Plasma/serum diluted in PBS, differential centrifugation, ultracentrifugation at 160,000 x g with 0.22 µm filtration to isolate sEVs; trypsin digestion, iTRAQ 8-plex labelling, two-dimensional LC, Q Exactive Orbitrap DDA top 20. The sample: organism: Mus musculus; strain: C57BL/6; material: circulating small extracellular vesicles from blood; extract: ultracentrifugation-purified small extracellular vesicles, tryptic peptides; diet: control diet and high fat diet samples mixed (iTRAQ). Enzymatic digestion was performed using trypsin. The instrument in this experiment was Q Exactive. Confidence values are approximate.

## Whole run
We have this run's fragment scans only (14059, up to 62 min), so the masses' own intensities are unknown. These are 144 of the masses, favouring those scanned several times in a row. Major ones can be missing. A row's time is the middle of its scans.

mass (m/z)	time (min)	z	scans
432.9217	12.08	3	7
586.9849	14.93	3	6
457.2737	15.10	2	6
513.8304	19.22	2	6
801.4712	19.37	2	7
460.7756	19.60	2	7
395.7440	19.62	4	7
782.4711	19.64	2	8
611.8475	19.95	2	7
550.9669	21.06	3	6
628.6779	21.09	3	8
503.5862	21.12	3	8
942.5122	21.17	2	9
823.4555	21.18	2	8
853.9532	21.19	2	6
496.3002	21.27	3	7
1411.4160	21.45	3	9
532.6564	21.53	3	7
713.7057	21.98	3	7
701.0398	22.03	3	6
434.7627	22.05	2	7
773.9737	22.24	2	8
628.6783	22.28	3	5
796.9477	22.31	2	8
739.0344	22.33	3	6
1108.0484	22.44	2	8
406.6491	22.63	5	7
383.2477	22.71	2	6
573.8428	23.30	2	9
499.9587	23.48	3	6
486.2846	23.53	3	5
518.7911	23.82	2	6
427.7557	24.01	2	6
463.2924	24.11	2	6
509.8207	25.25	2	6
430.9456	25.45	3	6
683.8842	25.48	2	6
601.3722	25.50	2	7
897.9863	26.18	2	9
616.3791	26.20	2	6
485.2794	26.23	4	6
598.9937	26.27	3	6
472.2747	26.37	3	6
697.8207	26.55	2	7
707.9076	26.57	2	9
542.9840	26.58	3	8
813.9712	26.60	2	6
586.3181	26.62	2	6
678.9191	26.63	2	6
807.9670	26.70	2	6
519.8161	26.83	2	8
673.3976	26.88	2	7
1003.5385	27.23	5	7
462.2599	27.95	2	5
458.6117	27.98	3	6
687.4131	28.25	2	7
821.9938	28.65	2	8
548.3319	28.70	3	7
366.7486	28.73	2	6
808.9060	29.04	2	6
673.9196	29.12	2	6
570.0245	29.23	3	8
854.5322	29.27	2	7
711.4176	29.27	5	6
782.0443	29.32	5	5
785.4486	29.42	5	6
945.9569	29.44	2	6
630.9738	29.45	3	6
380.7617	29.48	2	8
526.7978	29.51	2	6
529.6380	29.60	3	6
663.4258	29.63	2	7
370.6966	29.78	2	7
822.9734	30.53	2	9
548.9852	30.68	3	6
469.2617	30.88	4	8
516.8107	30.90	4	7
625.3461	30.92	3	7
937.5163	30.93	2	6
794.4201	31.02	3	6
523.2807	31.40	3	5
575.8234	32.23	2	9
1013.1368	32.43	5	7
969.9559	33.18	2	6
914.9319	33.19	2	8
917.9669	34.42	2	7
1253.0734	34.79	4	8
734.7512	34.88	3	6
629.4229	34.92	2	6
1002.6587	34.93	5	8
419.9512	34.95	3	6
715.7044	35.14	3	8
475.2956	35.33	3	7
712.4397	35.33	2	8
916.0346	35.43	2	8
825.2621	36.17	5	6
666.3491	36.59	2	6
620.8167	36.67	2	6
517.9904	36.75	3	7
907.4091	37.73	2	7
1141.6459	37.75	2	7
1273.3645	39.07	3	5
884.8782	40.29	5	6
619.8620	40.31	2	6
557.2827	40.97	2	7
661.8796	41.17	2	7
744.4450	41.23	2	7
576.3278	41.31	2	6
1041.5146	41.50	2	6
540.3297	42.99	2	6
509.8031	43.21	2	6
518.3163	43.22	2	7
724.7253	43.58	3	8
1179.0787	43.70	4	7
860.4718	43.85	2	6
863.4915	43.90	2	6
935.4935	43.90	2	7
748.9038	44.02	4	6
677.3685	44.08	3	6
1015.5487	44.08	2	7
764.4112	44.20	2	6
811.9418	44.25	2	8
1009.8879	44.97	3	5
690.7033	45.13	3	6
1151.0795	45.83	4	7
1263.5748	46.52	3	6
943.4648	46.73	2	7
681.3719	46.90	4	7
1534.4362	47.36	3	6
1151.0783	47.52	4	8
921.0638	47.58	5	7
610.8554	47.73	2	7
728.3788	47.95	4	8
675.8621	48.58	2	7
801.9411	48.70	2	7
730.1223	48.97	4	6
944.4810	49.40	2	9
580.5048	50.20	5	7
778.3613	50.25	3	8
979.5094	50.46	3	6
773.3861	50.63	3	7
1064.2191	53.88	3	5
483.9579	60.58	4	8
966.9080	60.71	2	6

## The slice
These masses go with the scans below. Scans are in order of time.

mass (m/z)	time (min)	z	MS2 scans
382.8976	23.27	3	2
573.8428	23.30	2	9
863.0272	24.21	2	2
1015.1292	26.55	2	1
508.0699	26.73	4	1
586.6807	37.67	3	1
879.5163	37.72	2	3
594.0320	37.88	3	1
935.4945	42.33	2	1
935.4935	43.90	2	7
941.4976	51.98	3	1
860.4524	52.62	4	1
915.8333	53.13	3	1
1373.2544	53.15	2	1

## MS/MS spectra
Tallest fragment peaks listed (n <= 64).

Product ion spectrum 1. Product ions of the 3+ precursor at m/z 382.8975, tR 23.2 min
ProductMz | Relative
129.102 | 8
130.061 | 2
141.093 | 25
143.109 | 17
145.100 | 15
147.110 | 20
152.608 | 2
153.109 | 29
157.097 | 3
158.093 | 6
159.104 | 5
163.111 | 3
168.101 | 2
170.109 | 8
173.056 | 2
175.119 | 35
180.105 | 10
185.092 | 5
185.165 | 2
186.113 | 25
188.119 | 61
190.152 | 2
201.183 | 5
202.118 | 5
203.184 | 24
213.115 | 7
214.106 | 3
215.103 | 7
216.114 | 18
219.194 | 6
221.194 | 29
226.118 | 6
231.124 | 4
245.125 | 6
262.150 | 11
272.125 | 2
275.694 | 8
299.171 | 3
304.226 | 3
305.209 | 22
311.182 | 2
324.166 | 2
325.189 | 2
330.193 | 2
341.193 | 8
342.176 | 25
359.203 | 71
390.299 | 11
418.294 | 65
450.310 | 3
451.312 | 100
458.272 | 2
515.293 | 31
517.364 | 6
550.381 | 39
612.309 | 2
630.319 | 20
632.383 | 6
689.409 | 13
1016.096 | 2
What each peak is:
| m/z | ion |
|---|---|
| 175.119 | y1 |
| 262.150 | y2 |
| 359.203 | y3 |
| 180.105 | y3++ |
| 458.272 | y4 |
| 515.293 | y5 |
| 630.319 | y6 |
| 418.294 | b1 |
| 517.364 | b2 |
| 632.383 | b3 |
| 689.409 | b4 |
| 158.093 | y1-NH3 |
| 245.125 | y2-NH3 |
| 341.193 | y3-H2O |
| 342.176 | y3-NH3 |
| 612.309 | y6-H2O |
| 390.299 | a1 |
| 272.125 | int(VDG) |
| 305.209 | intact tag |
Suggested sequence: (itraq8)-LVDGVPSR
Probability correct: 0.99

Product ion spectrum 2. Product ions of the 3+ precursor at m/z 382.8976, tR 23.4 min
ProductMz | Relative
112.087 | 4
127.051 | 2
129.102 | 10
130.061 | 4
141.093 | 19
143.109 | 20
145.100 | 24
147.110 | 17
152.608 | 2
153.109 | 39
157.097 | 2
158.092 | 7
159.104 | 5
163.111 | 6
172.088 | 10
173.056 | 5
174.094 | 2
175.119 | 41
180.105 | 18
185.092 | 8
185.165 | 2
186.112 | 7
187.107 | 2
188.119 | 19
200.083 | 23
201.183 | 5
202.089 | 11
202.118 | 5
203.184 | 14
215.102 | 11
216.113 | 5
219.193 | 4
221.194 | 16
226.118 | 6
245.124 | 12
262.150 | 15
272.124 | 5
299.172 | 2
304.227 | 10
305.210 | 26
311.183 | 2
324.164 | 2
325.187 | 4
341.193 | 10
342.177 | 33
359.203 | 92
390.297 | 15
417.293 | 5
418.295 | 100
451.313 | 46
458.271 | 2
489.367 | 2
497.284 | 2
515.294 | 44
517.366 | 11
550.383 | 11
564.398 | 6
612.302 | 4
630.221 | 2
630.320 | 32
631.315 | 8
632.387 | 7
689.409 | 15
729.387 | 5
Same precursor as scan 1 and at about the same time. Shared peaks include that scan's b4, y1, y2, y3, y3++, y4, y5 and y6.
What each peak is:
| m/z | ion |
|---|---|
| 175.119 | y1 |
| 262.150 | y2 |
| 359.203 | y3 |
| 180.105 | y3++ |
| 458.271 | y4 |
| 515.294 | y5 |
| 630.320 | y6 |
| 729.387 | y7 |
| 418.295 | b1 |
| 517.366 | b2 |
| 632.387 | b3 |
| 689.409 | b4 |
| 158.092 | y1-NH3 |
| 245.124 | y2-NH3 |
| 341.193 | y3-H2O |
| 342.177 | y3-NH3 |
| 497.284 | y5-H2O |
| 612.302 | y6-H2O |
| 390.297 | a1 |
| 489.367 | a2 |
| 129.102 | int(GV-CO) |
| 157.097 | int(GV) |
| 173.056 | int(DG) |
| 185.092 | int(PS) |
| 187.107 | int(VD-CO) |
| 215.102 | int(VD) |
| 272.124 | int(VDG) |
| 112.087 | R-NH3 immonium |
| 305.210 | intact tag |
Suggested sequence: (itraq8)-LVDGVPSR
Probability correct: 0.99

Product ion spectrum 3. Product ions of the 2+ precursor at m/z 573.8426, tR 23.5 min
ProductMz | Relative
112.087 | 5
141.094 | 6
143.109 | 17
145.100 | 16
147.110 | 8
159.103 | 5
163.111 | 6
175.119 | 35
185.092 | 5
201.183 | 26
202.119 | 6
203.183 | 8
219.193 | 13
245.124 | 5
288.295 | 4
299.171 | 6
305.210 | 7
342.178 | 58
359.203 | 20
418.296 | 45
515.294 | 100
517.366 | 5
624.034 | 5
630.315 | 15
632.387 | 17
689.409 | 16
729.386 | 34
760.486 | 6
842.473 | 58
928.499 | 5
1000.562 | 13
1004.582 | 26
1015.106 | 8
The same neutral mass as scan 1, at another charge and at about the same time. Recurring here: scan 1's b1, b2, b3, b4, y1, y3, y5 and y6.
What each peak is:
| m/z | ion |
|---|---|
| 175.119 | y1 |
| 359.203 | y3 |
| 515.294 | y5 |
| 630.315 | y6 |
| 729.386 | y7 |
| 418.296 | b1 |
| 517.366 | b2 |
| 632.387 | b3 |
| 689.409 | b4 |
| 245.124 | y2-NH3 |
| 342.178 | y3-NH3 |
| 185.092 | int(PS) |
| 112.087 | R-NH3 immonium |
| 305.210 | intact tag |
Suggested sequence: (itraq8)-LVDGVPSR
Probability correct: 0.99

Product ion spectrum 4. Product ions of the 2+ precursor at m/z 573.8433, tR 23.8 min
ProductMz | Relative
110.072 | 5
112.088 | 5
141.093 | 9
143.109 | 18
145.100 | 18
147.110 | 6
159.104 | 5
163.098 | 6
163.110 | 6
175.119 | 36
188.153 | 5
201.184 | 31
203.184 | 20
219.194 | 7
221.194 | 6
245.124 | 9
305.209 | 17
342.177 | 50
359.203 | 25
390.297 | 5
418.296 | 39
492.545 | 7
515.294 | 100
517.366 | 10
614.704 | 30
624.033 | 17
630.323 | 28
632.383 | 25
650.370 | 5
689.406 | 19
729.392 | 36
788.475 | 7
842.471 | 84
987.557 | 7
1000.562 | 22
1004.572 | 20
Same neutral mass as scan 2, in a different charge state and at about the same time. Shared peaks include that scan's b2, b3, b4, y1, y3, y5, y6 and y7.
What each peak is:
| m/z | ion |
|---|---|
| 175.119 | y1 |
| 359.203 | y3 |
| 515.294 | y5 |
| 630.323 | y6 |
| 729.392 | y7 |
| 418.296 | b1 |
| 517.366 | b2 |
| 632.383 | b3 |
| 689.406 | b4 |
| 788.475 | b5 |
| 245.124 | y2-NH3 |
| 342.177 | y3-NH3 |
| 390.297 | a1 |
| 112.088 | R-NH3 immonium |
Suggested sequence: (itraq8)-LVDGVPSR
Probability correct: 0.99

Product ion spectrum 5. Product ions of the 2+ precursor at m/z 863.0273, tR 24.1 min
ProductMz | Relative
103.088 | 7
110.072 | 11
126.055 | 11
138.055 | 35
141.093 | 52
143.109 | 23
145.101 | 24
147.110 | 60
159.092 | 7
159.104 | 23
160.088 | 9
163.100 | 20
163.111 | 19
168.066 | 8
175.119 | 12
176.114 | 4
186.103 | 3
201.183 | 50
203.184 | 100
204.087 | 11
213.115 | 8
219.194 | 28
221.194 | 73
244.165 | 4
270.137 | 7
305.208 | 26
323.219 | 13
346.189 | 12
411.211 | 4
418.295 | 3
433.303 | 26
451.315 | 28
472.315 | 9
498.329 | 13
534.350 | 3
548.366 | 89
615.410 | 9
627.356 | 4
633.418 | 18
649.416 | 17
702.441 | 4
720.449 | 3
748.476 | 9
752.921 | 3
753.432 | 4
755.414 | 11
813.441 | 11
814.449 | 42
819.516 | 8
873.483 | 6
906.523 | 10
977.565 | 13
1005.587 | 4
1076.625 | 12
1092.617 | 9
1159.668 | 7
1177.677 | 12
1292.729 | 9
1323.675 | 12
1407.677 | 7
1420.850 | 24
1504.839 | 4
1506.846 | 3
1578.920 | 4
What each peak is:
| m/z | ion |
|---|---|
| 451.315 | y1 |
| 548.366 | y2 |
| 649.416 | y3 |
| 748.476 | y4 |
| 819.516 | y5 |
| 1005.587 | y6 |
| 1092.617 | y7 |
| 1292.729 | y9 |
| 534.350 | b2 |
| 633.418 | b3 |
| 720.449 | b4 |
| 906.523 | b5 |
| 977.565 | b6 |
| 1076.625 | b7 |
| 1177.677 | b8 |
| 433.303 | y1-H2O |
| 615.410 | b3-H2O |
| 702.441 | b4-H2O |
| 1159.668 | b8-H2O |
| 159.092 | W immonium |
| 305.208 | intact tag |
Suggested sequence: K(itraq8)TVSWAVTPK(itraq8)
Probability correct: 0.60
Other candidates: (itraq8)-KTVSWAVTPK(itraq8) (0.35)

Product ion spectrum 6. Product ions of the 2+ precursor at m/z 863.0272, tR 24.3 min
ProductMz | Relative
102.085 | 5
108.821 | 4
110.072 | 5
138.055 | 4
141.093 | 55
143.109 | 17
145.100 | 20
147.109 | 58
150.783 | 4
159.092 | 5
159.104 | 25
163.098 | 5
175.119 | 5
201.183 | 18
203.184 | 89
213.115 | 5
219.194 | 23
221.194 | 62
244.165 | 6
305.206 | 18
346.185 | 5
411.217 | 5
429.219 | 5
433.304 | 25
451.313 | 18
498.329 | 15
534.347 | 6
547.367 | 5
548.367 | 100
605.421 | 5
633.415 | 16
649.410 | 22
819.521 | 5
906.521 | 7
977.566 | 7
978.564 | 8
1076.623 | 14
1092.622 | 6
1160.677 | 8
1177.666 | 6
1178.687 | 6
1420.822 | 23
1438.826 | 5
What each peak is:
| m/z | ion |
|---|---|
| 451.313 | y1 |
| 548.367 | y2 |
| 649.410 | y3 |
| 819.521 | y5 |
| 1092.622 | y7 |
| 534.347 | b2 |
| 633.415 | b3 |
| 906.521 | b5 |
| 977.566 | b6 |
| 1076.623 | b7 |
| 1177.666 | b8 |
| 433.304 | y1-H2O |
| 605.421 | a3 |
| 159.092 | W immonium |
| 305.206 | intact tag |
| 978.564 | b6 13C |
Suggested sequence: K(itraq8)TVSWAVTPK(itraq8)
Probability correct: 0.75
Other candidates: (itraq8)-KTVSWAVTPK(itraq8) (0.15)

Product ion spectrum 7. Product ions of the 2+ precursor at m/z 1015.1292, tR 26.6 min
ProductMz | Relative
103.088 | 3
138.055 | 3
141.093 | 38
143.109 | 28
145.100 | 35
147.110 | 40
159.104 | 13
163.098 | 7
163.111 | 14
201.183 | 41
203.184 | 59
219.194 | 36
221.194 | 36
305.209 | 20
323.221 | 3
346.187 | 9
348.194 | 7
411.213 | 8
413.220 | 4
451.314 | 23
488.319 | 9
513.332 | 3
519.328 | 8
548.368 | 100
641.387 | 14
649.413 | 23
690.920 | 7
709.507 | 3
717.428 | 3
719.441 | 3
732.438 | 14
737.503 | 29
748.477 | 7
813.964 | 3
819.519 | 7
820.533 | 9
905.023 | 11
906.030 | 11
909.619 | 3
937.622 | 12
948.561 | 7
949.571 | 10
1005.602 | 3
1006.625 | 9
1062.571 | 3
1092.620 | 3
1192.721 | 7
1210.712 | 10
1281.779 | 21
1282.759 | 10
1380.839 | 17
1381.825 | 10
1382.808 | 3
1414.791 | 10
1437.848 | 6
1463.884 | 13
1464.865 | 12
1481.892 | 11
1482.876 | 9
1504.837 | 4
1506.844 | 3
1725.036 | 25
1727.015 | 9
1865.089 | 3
What each peak is:
| m/z | ion |
|---|---|
| 451.314 | y1 |
| 548.368 | y2 |
| 649.413 | y3 |
| 748.477 | y4 |
| 819.519 | y5 |
| 1005.602 | y6 |
| 1092.620 | y7 |
| 737.503 | b1 |
| 937.622 | b3 |
| 1281.779 | b6 |
| 641.387 | b6++ |
| 1380.839 | b7 |
| 690.920 | b7++ |
| 1481.892 | b8 |
| 820.533 | b2-H2O |
| 1192.721 | b5-H2O |
| 1463.884 | b8-H2O |
| 1464.865 | b8-NH3 |
| 732.438 | b8-H2O++ |
| 709.507 | a1 |
| 909.619 | a3 |
| 1006.625 | parent-NH3++ |
| 305.209 | intact tag |
Suggested sequence: (itraq8)-K(itraq8)TVSWAVTPK(itraq8)
Probability correct: 0.99

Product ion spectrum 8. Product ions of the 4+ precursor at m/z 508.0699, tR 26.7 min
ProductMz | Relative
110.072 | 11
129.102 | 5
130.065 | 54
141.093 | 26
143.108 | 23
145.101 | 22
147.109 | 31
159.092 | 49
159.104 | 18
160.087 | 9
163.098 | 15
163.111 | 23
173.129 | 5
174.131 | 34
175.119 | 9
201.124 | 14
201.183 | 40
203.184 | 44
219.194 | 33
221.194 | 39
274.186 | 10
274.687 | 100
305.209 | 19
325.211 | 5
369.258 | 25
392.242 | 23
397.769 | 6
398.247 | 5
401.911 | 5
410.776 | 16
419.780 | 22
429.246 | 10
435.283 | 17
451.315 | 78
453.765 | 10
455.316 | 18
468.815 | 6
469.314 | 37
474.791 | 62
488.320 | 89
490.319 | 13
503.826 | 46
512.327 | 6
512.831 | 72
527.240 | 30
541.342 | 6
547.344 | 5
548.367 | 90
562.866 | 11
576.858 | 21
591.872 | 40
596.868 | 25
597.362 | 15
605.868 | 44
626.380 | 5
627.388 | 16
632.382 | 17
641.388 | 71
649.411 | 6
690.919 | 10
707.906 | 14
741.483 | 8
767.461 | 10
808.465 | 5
The same neutral mass as scan 7, at another charge and at about the same time. Recurring here: scan 7's b6++, b7++, y1, y2 and y3.
What each peak is:
| m/z | ion |
|---|---|
| 451.315 | y1 |
| 548.367 | y2 |
| 274.687 | y2++ |
| 649.411 | y3 |
| 325.211 | y3++ |
| 369.258 | b1++ |
| 419.780 | b2++ |
| 469.314 | b3++ |
| 512.831 | b4++ |
| 605.868 | b5++ |
| 641.388 | b6++ |
| 690.919 | b7++ |
| 632.382 | y3-NH3 |
| 410.776 | b2-H2O++ |
| 503.826 | b4-H2O++ |
| 596.868 | b5-H2O++ |
| 597.362 | b5-NH3++ |
| 173.129 | int(TV-CO) |
| 201.124 | int(TV) |
| 159.092 | W immonium |
| 305.209 | intact tag |
Suggested sequence: (itraq8)-K(itraq8)TVSWAVTPK(itraq8)
Probability correct: 0.99

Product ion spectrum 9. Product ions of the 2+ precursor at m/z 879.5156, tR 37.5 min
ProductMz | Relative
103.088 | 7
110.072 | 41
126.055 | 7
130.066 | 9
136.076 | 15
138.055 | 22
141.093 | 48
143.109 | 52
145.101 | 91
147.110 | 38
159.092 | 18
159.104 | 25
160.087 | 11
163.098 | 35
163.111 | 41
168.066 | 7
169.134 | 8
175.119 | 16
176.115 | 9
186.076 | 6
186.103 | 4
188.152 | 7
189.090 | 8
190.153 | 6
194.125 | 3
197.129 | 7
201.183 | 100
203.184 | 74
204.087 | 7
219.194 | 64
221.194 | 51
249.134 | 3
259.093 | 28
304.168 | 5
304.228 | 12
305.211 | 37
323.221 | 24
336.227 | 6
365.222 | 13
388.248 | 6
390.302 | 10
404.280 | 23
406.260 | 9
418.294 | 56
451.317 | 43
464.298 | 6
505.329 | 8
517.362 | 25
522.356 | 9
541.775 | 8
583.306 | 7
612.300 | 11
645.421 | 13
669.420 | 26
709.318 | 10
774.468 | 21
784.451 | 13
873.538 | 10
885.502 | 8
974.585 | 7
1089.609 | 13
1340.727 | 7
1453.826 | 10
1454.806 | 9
What each peak is:
| m/z | ion |
|---|---|
| 451.317 | y1 |
| 522.356 | y2 |
| 669.420 | y3 |
| 784.451 | y4 |
| 885.502 | y5 |
| 1340.727 | y9 |
| 418.294 | b1 |
| 517.362 | b2 |
| 645.421 | b3 |
| 774.468 | b4 |
| 873.538 | b5 |
| 974.585 | b6 |
| 1089.609 | b7 |
| 505.329 | y2-NH3 |
| 390.302 | a1 |
| 305.211 | intact tag |
Suggested sequence: (itraq8)-LVQEVTDFAK(itraq8)
Probability correct: 0.99

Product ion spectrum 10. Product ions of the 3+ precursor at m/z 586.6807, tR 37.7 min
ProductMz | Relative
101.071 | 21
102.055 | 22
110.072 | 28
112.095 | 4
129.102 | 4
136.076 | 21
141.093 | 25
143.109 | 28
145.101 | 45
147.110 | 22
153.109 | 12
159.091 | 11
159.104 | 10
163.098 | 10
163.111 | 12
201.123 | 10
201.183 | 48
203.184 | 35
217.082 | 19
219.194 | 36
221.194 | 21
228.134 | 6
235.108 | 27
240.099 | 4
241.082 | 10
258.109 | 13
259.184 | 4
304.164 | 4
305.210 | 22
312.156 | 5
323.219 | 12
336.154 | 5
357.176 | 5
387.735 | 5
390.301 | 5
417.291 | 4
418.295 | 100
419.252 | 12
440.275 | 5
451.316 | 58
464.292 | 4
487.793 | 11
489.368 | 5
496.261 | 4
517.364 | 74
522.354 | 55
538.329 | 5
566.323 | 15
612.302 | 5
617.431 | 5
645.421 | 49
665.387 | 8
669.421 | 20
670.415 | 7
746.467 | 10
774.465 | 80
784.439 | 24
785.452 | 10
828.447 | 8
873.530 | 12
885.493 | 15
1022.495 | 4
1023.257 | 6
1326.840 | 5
Same neutral mass as scan 9, in a different charge state and at about the same time. Recurring here: scan 9's b3, b4, b5, y1, y2, y3, y4 and y5.
What each peak is:
| m/z | ion |
|---|---|
| 451.316 | y1 |
| 522.354 | y2 |
| 669.421 | y3 |
| 784.439 | y4 |
| 885.493 | y5 |
| 418.295 | b1 |
| 517.364 | b2 |
| 645.421 | b3 |
| 774.465 | b4 |
| 873.530 | b5 |
| 390.301 | a1 |
| 489.368 | a2 |
| 617.431 | a3 |
| 746.467 | a4 |
| 201.123 | int(VT) |
| 217.082 | int(TD) |
| 228.134 | int(VQ) |
| 240.099 | int(QE-H2O) |
| 258.109 | int(QE) |
| 357.176 | int(VQE) |
| 101.071 | Q immonium |
| 102.055 | E immonium |
| 305.210 | intact tag |
Suggested sequence: (itraq8)-LVQEVTDFAK(itraq8)
Probability correct: 0.99

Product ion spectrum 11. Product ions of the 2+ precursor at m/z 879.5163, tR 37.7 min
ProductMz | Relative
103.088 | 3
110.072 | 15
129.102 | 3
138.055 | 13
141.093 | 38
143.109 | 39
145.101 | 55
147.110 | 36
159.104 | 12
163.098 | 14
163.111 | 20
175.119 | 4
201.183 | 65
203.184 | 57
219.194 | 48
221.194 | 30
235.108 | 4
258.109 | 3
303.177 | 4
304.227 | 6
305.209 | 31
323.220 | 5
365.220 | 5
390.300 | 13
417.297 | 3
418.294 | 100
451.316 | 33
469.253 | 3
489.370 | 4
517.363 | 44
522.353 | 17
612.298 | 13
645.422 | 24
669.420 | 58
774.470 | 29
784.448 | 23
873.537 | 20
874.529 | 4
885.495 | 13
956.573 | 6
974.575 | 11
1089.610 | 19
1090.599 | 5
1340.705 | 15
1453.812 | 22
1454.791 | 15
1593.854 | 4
The same precursor as scan 9 and at about the same time. Recurring here: scan 9's b5, b6, b7, y1, y2, y3, y4 and y5.
What each peak is:
| m/z | ion |
|---|---|
| 451.316 | y1 |
| 522.353 | y2 |
| 669.420 | y3 |
| 784.448 | y4 |
| 885.495 | y5 |
| 418.294 | b1 |
| 517.363 | b2 |
| 645.422 | b3 |
| 774.470 | b4 |
| 873.537 | b5 |
| 974.575 | b6 |
| 1089.610 | b7 |
| 956.573 | b6-H2O |
| 390.300 | a1 |
| 489.370 | a2 |
| 258.109 | int(QE) |
| 305.209 | intact tag |
Suggested sequence: (itraq8)-LVQEVTDFAK(itraq8)
Probability correct: 0.99

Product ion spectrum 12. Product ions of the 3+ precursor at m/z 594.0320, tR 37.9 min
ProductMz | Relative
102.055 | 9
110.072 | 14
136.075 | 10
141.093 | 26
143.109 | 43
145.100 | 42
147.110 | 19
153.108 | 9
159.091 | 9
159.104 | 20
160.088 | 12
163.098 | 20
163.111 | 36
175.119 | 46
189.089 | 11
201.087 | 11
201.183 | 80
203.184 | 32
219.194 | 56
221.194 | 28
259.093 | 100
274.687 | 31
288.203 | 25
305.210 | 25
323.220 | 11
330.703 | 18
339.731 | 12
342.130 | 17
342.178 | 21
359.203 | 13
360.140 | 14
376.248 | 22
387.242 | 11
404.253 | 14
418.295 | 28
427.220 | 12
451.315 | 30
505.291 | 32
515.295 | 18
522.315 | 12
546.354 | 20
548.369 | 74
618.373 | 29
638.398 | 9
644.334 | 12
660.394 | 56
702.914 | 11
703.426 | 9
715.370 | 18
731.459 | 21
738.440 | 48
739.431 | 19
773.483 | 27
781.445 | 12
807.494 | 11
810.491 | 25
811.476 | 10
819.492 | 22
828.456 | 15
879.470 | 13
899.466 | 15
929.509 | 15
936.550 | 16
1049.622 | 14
What each peak is:
| m/z | ion |
|---|---|
| 175.119 | y1 |
| 339.731 | y3++ |
| 807.494 | y4 |
| 404.253 | y4++ |
| 936.550 | y5 |
| 1049.622 | y6 |
| 638.398 | y8++ |
| 702.914 | y9++ |
| 376.248 | b1 |
| 505.291 | b2 |
| 618.373 | b3 |
| 731.459 | b4 |
| 102.055 | E immonium |
| 305.210 | intact tag |
Suggested sequence: (itraq8)-AELLLEEAK(itraq8)R
Probability correct: 0.99

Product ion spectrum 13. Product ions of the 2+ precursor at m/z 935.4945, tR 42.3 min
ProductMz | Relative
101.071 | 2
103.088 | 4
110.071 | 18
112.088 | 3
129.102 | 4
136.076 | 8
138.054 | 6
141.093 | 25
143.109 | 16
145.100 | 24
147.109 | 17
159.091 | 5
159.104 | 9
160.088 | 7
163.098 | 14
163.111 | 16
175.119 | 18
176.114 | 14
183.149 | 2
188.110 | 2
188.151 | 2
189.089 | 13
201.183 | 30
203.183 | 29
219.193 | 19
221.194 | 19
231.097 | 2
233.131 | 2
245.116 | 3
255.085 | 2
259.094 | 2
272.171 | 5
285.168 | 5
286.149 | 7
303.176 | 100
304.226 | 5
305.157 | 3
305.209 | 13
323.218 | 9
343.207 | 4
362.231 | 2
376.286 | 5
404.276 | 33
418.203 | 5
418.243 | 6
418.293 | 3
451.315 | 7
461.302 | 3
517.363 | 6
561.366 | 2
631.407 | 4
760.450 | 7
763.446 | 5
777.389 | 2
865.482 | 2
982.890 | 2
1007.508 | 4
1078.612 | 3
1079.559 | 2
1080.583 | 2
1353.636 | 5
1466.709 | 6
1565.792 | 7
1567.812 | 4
What each peak is:
| m/z | ion |
|---|---|
| 175.119 | y1 |
| 303.176 | y2 |
| 418.203 | y3 |
| 1353.636 | y11 |
| 1466.709 | y12 |
| 404.276 | b1 |
| 517.363 | b2 |
| 631.407 | b3 |
| 760.450 | b4 |
| 1567.812 | b11 |
| 285.168 | y2-H2O |
| 286.149 | y2-NH3 |
| 1079.559 | b7-H2O |
| 376.286 | a1 |
| 101.071 | Q immonium |
| 112.088 | R-NH3 immonium |
| 136.076 | Y immonium |
Suggested sequence: (itraq8)-VINEYSSILEDQR
Probability correct: 0.99

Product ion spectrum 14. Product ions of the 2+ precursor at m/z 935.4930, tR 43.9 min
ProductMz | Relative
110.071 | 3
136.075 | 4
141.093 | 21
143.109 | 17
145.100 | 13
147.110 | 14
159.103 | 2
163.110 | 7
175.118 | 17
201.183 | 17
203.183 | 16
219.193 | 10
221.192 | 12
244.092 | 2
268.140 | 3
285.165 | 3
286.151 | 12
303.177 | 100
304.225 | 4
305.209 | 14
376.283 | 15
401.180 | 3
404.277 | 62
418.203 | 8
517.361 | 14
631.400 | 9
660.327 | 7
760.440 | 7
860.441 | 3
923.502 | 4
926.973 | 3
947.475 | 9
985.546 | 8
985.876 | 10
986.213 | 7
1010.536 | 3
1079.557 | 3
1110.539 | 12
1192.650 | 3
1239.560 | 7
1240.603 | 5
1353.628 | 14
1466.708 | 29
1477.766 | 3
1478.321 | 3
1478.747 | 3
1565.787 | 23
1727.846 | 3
Same precursor as scan 13, but 2 min later. Shared peaks include that scan's b2, b3, b4, y1, y2, y3, y11 and y12.
What each peak is:
| m/z | ion |
|---|---|
| 175.118 | y1 |
| 303.177 | y2 |
| 418.203 | y3 |
| 660.327 | y5 |
| 860.441 | y7 |
| 947.475 | y8 |
| 1110.539 | y9 |
| 1239.560 | y10 |
| 1353.628 | y11 |
| 1466.708 | y12 |
| 404.277 | b1 |
| 517.361 | b2 |
| 631.400 | b3 |
| 760.440 | b4 |
| 923.502 | b5 |
| 1010.536 | b6 |
| 285.165 | y2-H2O |
| 286.151 | y2-NH3 |
| 401.180 | y3-NH3 |
| 1079.557 | b7-H2O |
| 1192.650 | b8-H2O |
| 376.283 | a1 |
| 926.973 | parent-NH3++ |
| 244.092 | int(NE) |
| 136.075 | Y immonium |
| 305.209 | intact tag |
Suggested sequence: (itraq8)-VINEYSSILEDQR
Probability correct: 0.99

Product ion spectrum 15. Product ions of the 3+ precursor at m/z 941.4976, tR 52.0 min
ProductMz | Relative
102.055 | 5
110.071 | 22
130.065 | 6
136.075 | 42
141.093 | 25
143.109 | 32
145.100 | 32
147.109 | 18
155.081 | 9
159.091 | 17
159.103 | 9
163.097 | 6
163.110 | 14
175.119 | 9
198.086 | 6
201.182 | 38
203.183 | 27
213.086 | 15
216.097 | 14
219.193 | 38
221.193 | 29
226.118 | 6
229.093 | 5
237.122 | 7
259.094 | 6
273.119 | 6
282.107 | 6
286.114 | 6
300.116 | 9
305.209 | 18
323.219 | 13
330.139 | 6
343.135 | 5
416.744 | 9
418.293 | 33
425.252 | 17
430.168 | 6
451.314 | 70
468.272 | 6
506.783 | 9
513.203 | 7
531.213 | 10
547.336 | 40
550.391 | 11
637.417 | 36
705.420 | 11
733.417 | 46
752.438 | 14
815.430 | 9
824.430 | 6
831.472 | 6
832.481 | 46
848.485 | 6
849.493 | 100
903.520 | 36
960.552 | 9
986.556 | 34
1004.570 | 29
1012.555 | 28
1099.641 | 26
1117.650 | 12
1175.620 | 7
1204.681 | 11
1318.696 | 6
What each peak is:
| m/z | ion |
|---|---|
| 451.314 | y1 |
| 550.391 | y2 |
| 637.417 | y3 |
| 752.438 | y4 |
| 849.493 | y5 |
| 425.252 | y5++ |
| 1012.555 | y6 |
| 506.783 | y6++ |
| 1175.620 | y7 |
| 418.293 | b1 |
| 547.336 | b2 |
| 733.417 | b3 |
| 832.481 | b4 |
| 903.520 | b5 |
| 1004.570 | b6 |
| 1117.650 | b7 |
| 1204.681 | b8 |
| 986.556 | b6-H2O |
| 1099.641 | b7-H2O |
| 705.420 | a3 |
| 198.086 | int(NT-H2O) |
| 213.086 | int(PD) |
| 216.097 | int(NT) |
| 229.093 | int(GGN) |
| 273.119 | int(GNT) |
| 282.107 | int(PDS-H2O) |
| 286.114 | int(GGGN) |
| 300.116 | int(PDS) |
| 330.139 | int(GGNT) |
| 102.055 | E immonium |
| 136.075 | Y immonium |
| 159.091 | W immonium |
| 305.209 | intact tag |
Suggested sequence: (itraq8)-LEWVATISGGGGNTYYPDSVK(itraq8)
Probability correct: 0.99

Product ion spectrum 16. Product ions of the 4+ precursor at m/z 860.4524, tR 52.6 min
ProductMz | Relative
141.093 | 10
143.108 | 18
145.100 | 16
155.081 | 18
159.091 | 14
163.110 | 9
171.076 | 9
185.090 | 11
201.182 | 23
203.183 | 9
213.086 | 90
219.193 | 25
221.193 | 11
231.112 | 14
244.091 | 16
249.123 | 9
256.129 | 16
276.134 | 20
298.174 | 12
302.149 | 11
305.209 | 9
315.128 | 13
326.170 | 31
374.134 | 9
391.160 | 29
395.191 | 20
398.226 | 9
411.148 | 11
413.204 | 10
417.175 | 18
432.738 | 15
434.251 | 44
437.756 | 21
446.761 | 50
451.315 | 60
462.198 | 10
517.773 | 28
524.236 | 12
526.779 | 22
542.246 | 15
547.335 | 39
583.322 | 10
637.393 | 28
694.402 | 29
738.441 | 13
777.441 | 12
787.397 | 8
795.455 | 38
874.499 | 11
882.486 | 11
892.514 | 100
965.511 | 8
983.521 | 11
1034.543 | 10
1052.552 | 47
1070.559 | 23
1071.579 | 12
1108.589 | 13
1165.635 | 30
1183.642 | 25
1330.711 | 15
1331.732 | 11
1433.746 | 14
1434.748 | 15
What each peak is:
| m/z | ion |
|---|---|
| 451.315 | y1 |
| 637.393 | y2 |
| 738.441 | y3 |
| 892.514 | y5 |
| 446.761 | y5++ |
| 1108.589 | y7 |
| 1433.746 | y10 |
| 434.251 | b1 |
| 547.335 | b2 |
| 694.402 | b3 |
| 795.455 | b4 |
| 882.486 | b5 |
| 983.521 | b6 |
| 1070.559 | b7 |
| 1183.642 | b8 |
| 1330.711 | b9 |
| 874.499 | y5-H2O |
| 437.756 | y5-H2O++ |
| 777.441 | b4-H2O |
| 965.511 | b6-H2O |
| 1052.552 | b7-H2O |
| 1165.635 | b8-H2O |
| 155.081 | int(PG) |
| 185.090 | int(PD-CO) |
| 213.086 | int(PD) |
| 231.112 | int(FT-H2O) |
| 244.091 | int(QD) |
| 249.123 | int(FT) |
| 256.129 | int(PGT) |
| 276.134 | int(FQ) |
| 315.128 | int(QDA) |
| 326.170 | int(IPD) |
| 391.160 | int(FQD) |
| 462.198 | int(FQDA) |
| 542.246 | int(PDISE) |
| 159.091 | W immonium |
| 305.209 | intact tag |
| 1434.748 | y10 13C |
Suggested sequence: (itraq8)-EIFTSTSIFQDAFTIPDISEPGTWK(itraq8)
Probability correct: 0.99

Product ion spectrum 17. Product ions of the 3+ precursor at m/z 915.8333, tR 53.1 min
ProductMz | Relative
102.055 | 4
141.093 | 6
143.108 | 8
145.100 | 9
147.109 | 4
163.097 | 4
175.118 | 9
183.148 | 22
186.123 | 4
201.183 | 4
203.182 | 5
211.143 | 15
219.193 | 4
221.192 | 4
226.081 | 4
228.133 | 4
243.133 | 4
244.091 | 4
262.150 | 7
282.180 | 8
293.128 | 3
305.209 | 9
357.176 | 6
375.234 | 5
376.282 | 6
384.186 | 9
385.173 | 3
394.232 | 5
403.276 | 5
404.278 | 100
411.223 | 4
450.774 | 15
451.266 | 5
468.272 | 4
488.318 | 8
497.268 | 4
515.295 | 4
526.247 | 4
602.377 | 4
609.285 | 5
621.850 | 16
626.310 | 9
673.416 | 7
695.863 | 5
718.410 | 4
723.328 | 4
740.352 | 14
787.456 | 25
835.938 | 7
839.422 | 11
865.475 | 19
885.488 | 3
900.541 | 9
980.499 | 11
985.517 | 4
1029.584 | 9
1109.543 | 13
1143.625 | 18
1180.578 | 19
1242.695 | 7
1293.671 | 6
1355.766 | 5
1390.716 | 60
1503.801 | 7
What each peak is:
| m/z | ion |
|---|---|
| 175.118 | y1 |
| 262.150 | y2 |
| 375.234 | y3 |
| 488.318 | y4 |
| 718.410 | y6 |
| 865.475 | y7 |
| 980.499 | y8 |
| 1109.543 | y9 |
| 1180.578 | y10 |
| 1293.671 | y11 |
| 1390.716 | y12 |
| 695.863 | y12++ |
| 1503.801 | y13 |
| 404.278 | b1 |
| 602.377 | b3 |
| 673.416 | b4 |
| 787.456 | b5 |
| 900.541 | b6 |
| 1029.584 | b7 |
| 1143.625 | b8 |
| 1242.695 | b9 |
| 376.282 | a1 |
| 183.148 | int(LP-CO) |
| 211.143 | int(LP) |
| 226.081 | int(EN-H2O) |
| 228.133 | int(NL) |
| 243.133 | int(LE) |
| 244.091 | int(EN) |
| 282.180 | int(PLA) |
| 357.176 | int(NLE) |
| 384.186 | int(PTAN) |
| 411.223 | int(PLAE) |
| 497.268 | int(PTANL) |
| 526.247 | int(PLAED) |
| 626.310 | int(PTANLE) |
| 102.055 | E immonium |
| 305.209 | intact tag |
Suggested sequence: (itraq8)-VPTANLENVLPLAEDFTEILSR
Probability correct: 0.99

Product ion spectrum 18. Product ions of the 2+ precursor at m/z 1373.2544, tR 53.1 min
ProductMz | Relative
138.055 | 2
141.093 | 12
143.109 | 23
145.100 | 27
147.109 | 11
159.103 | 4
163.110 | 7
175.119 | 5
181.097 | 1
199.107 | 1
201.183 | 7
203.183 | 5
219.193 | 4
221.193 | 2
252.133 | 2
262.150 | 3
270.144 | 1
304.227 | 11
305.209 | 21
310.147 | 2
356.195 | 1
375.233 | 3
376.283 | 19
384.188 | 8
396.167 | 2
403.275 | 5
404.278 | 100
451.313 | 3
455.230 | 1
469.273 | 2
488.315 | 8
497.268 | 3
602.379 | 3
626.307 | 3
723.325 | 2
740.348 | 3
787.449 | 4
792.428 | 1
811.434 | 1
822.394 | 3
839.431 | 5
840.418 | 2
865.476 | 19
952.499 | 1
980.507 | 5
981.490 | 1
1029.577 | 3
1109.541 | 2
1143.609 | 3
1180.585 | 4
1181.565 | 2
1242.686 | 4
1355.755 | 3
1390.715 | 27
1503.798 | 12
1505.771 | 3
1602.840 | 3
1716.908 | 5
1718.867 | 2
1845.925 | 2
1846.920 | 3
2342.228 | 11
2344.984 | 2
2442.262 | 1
The same neutral mass as scan 17, in a different charge state and at about the same time. Shared peaks include that scan's y3, y4, y7, y8, y9, y10, y12 and y13.
What each peak is:
| m/z | ion |
|---|---|
| 175.119 | y1 |
| 262.150 | y2 |
| 375.233 | y3 |
| 488.315 | y4 |
| 865.476 | y7 |
| 980.507 | y8 |
| 1109.541 | y9 |
| 1180.585 | y10 |
| 1390.715 | y12 |
| 1503.798 | y13 |
| 1602.840 | y14 |
| 1716.908 | y15 |
| 1845.925 | y16 |
| 2342.228 | y21 |
| 404.278 | b1 |
| 602.379 | b3 |
| 787.449 | b5 |
| 1029.577 | b7 |
| 1143.609 | b8 |
| 1242.686 | b9 |
| 1355.755 | b10 |
| 376.283 | a1 |
| 181.097 | int(PT-H2O) |
| 199.107 | int(PT) |
| 252.133 | int(PTA-H2O) |
| 270.144 | int(PTA) |
| 384.188 | int(PTAN) |
| 497.268 | int(PTANL) |
| 626.307 | int(PTANLE) |
| 305.209 | intact tag |
| 1846.920 | y16 13C |
Suggested sequence: (itraq8)-VPTANLENVLPLAEDFTEILSR
Probability correct: 0.99

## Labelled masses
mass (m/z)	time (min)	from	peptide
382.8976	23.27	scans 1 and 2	(itraq8)-LVDGVPSR
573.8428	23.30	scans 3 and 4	(itraq8)-LVDGVPSR
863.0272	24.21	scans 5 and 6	K(itraq8)TVSWAVTPK(itraq8) (site uncertain)
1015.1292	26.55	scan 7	(itraq8)-K(itraq8)TVSWAVTPK(itraq8)
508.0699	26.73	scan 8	(itraq8)-K(itraq8)TVSWAVTPK(itraq8)
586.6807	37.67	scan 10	(itraq8)-LVQEVTDFAK(itraq8)
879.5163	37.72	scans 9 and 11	(itraq8)-LVQEVTDFAK(itraq8)
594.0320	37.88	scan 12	(itraq8)-AELLLEEAK(itraq8)R
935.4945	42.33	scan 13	(itraq8)-VINEYSSILEDQR
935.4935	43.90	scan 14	(itraq8)-VINEYSSILEDQR
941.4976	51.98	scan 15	(itraq8)-LEWVATISGGGGNTYYPDSVK(itraq8)
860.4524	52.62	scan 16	(itraq8)-EIFTSTSIFQDAFTIPDISEPGTWK(itraq8)
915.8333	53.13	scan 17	(itraq8)-VPTANLENVLPLAEDFTEILSR
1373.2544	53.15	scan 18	(itraq8)-VPTANLENVLPLAEDFTEILSR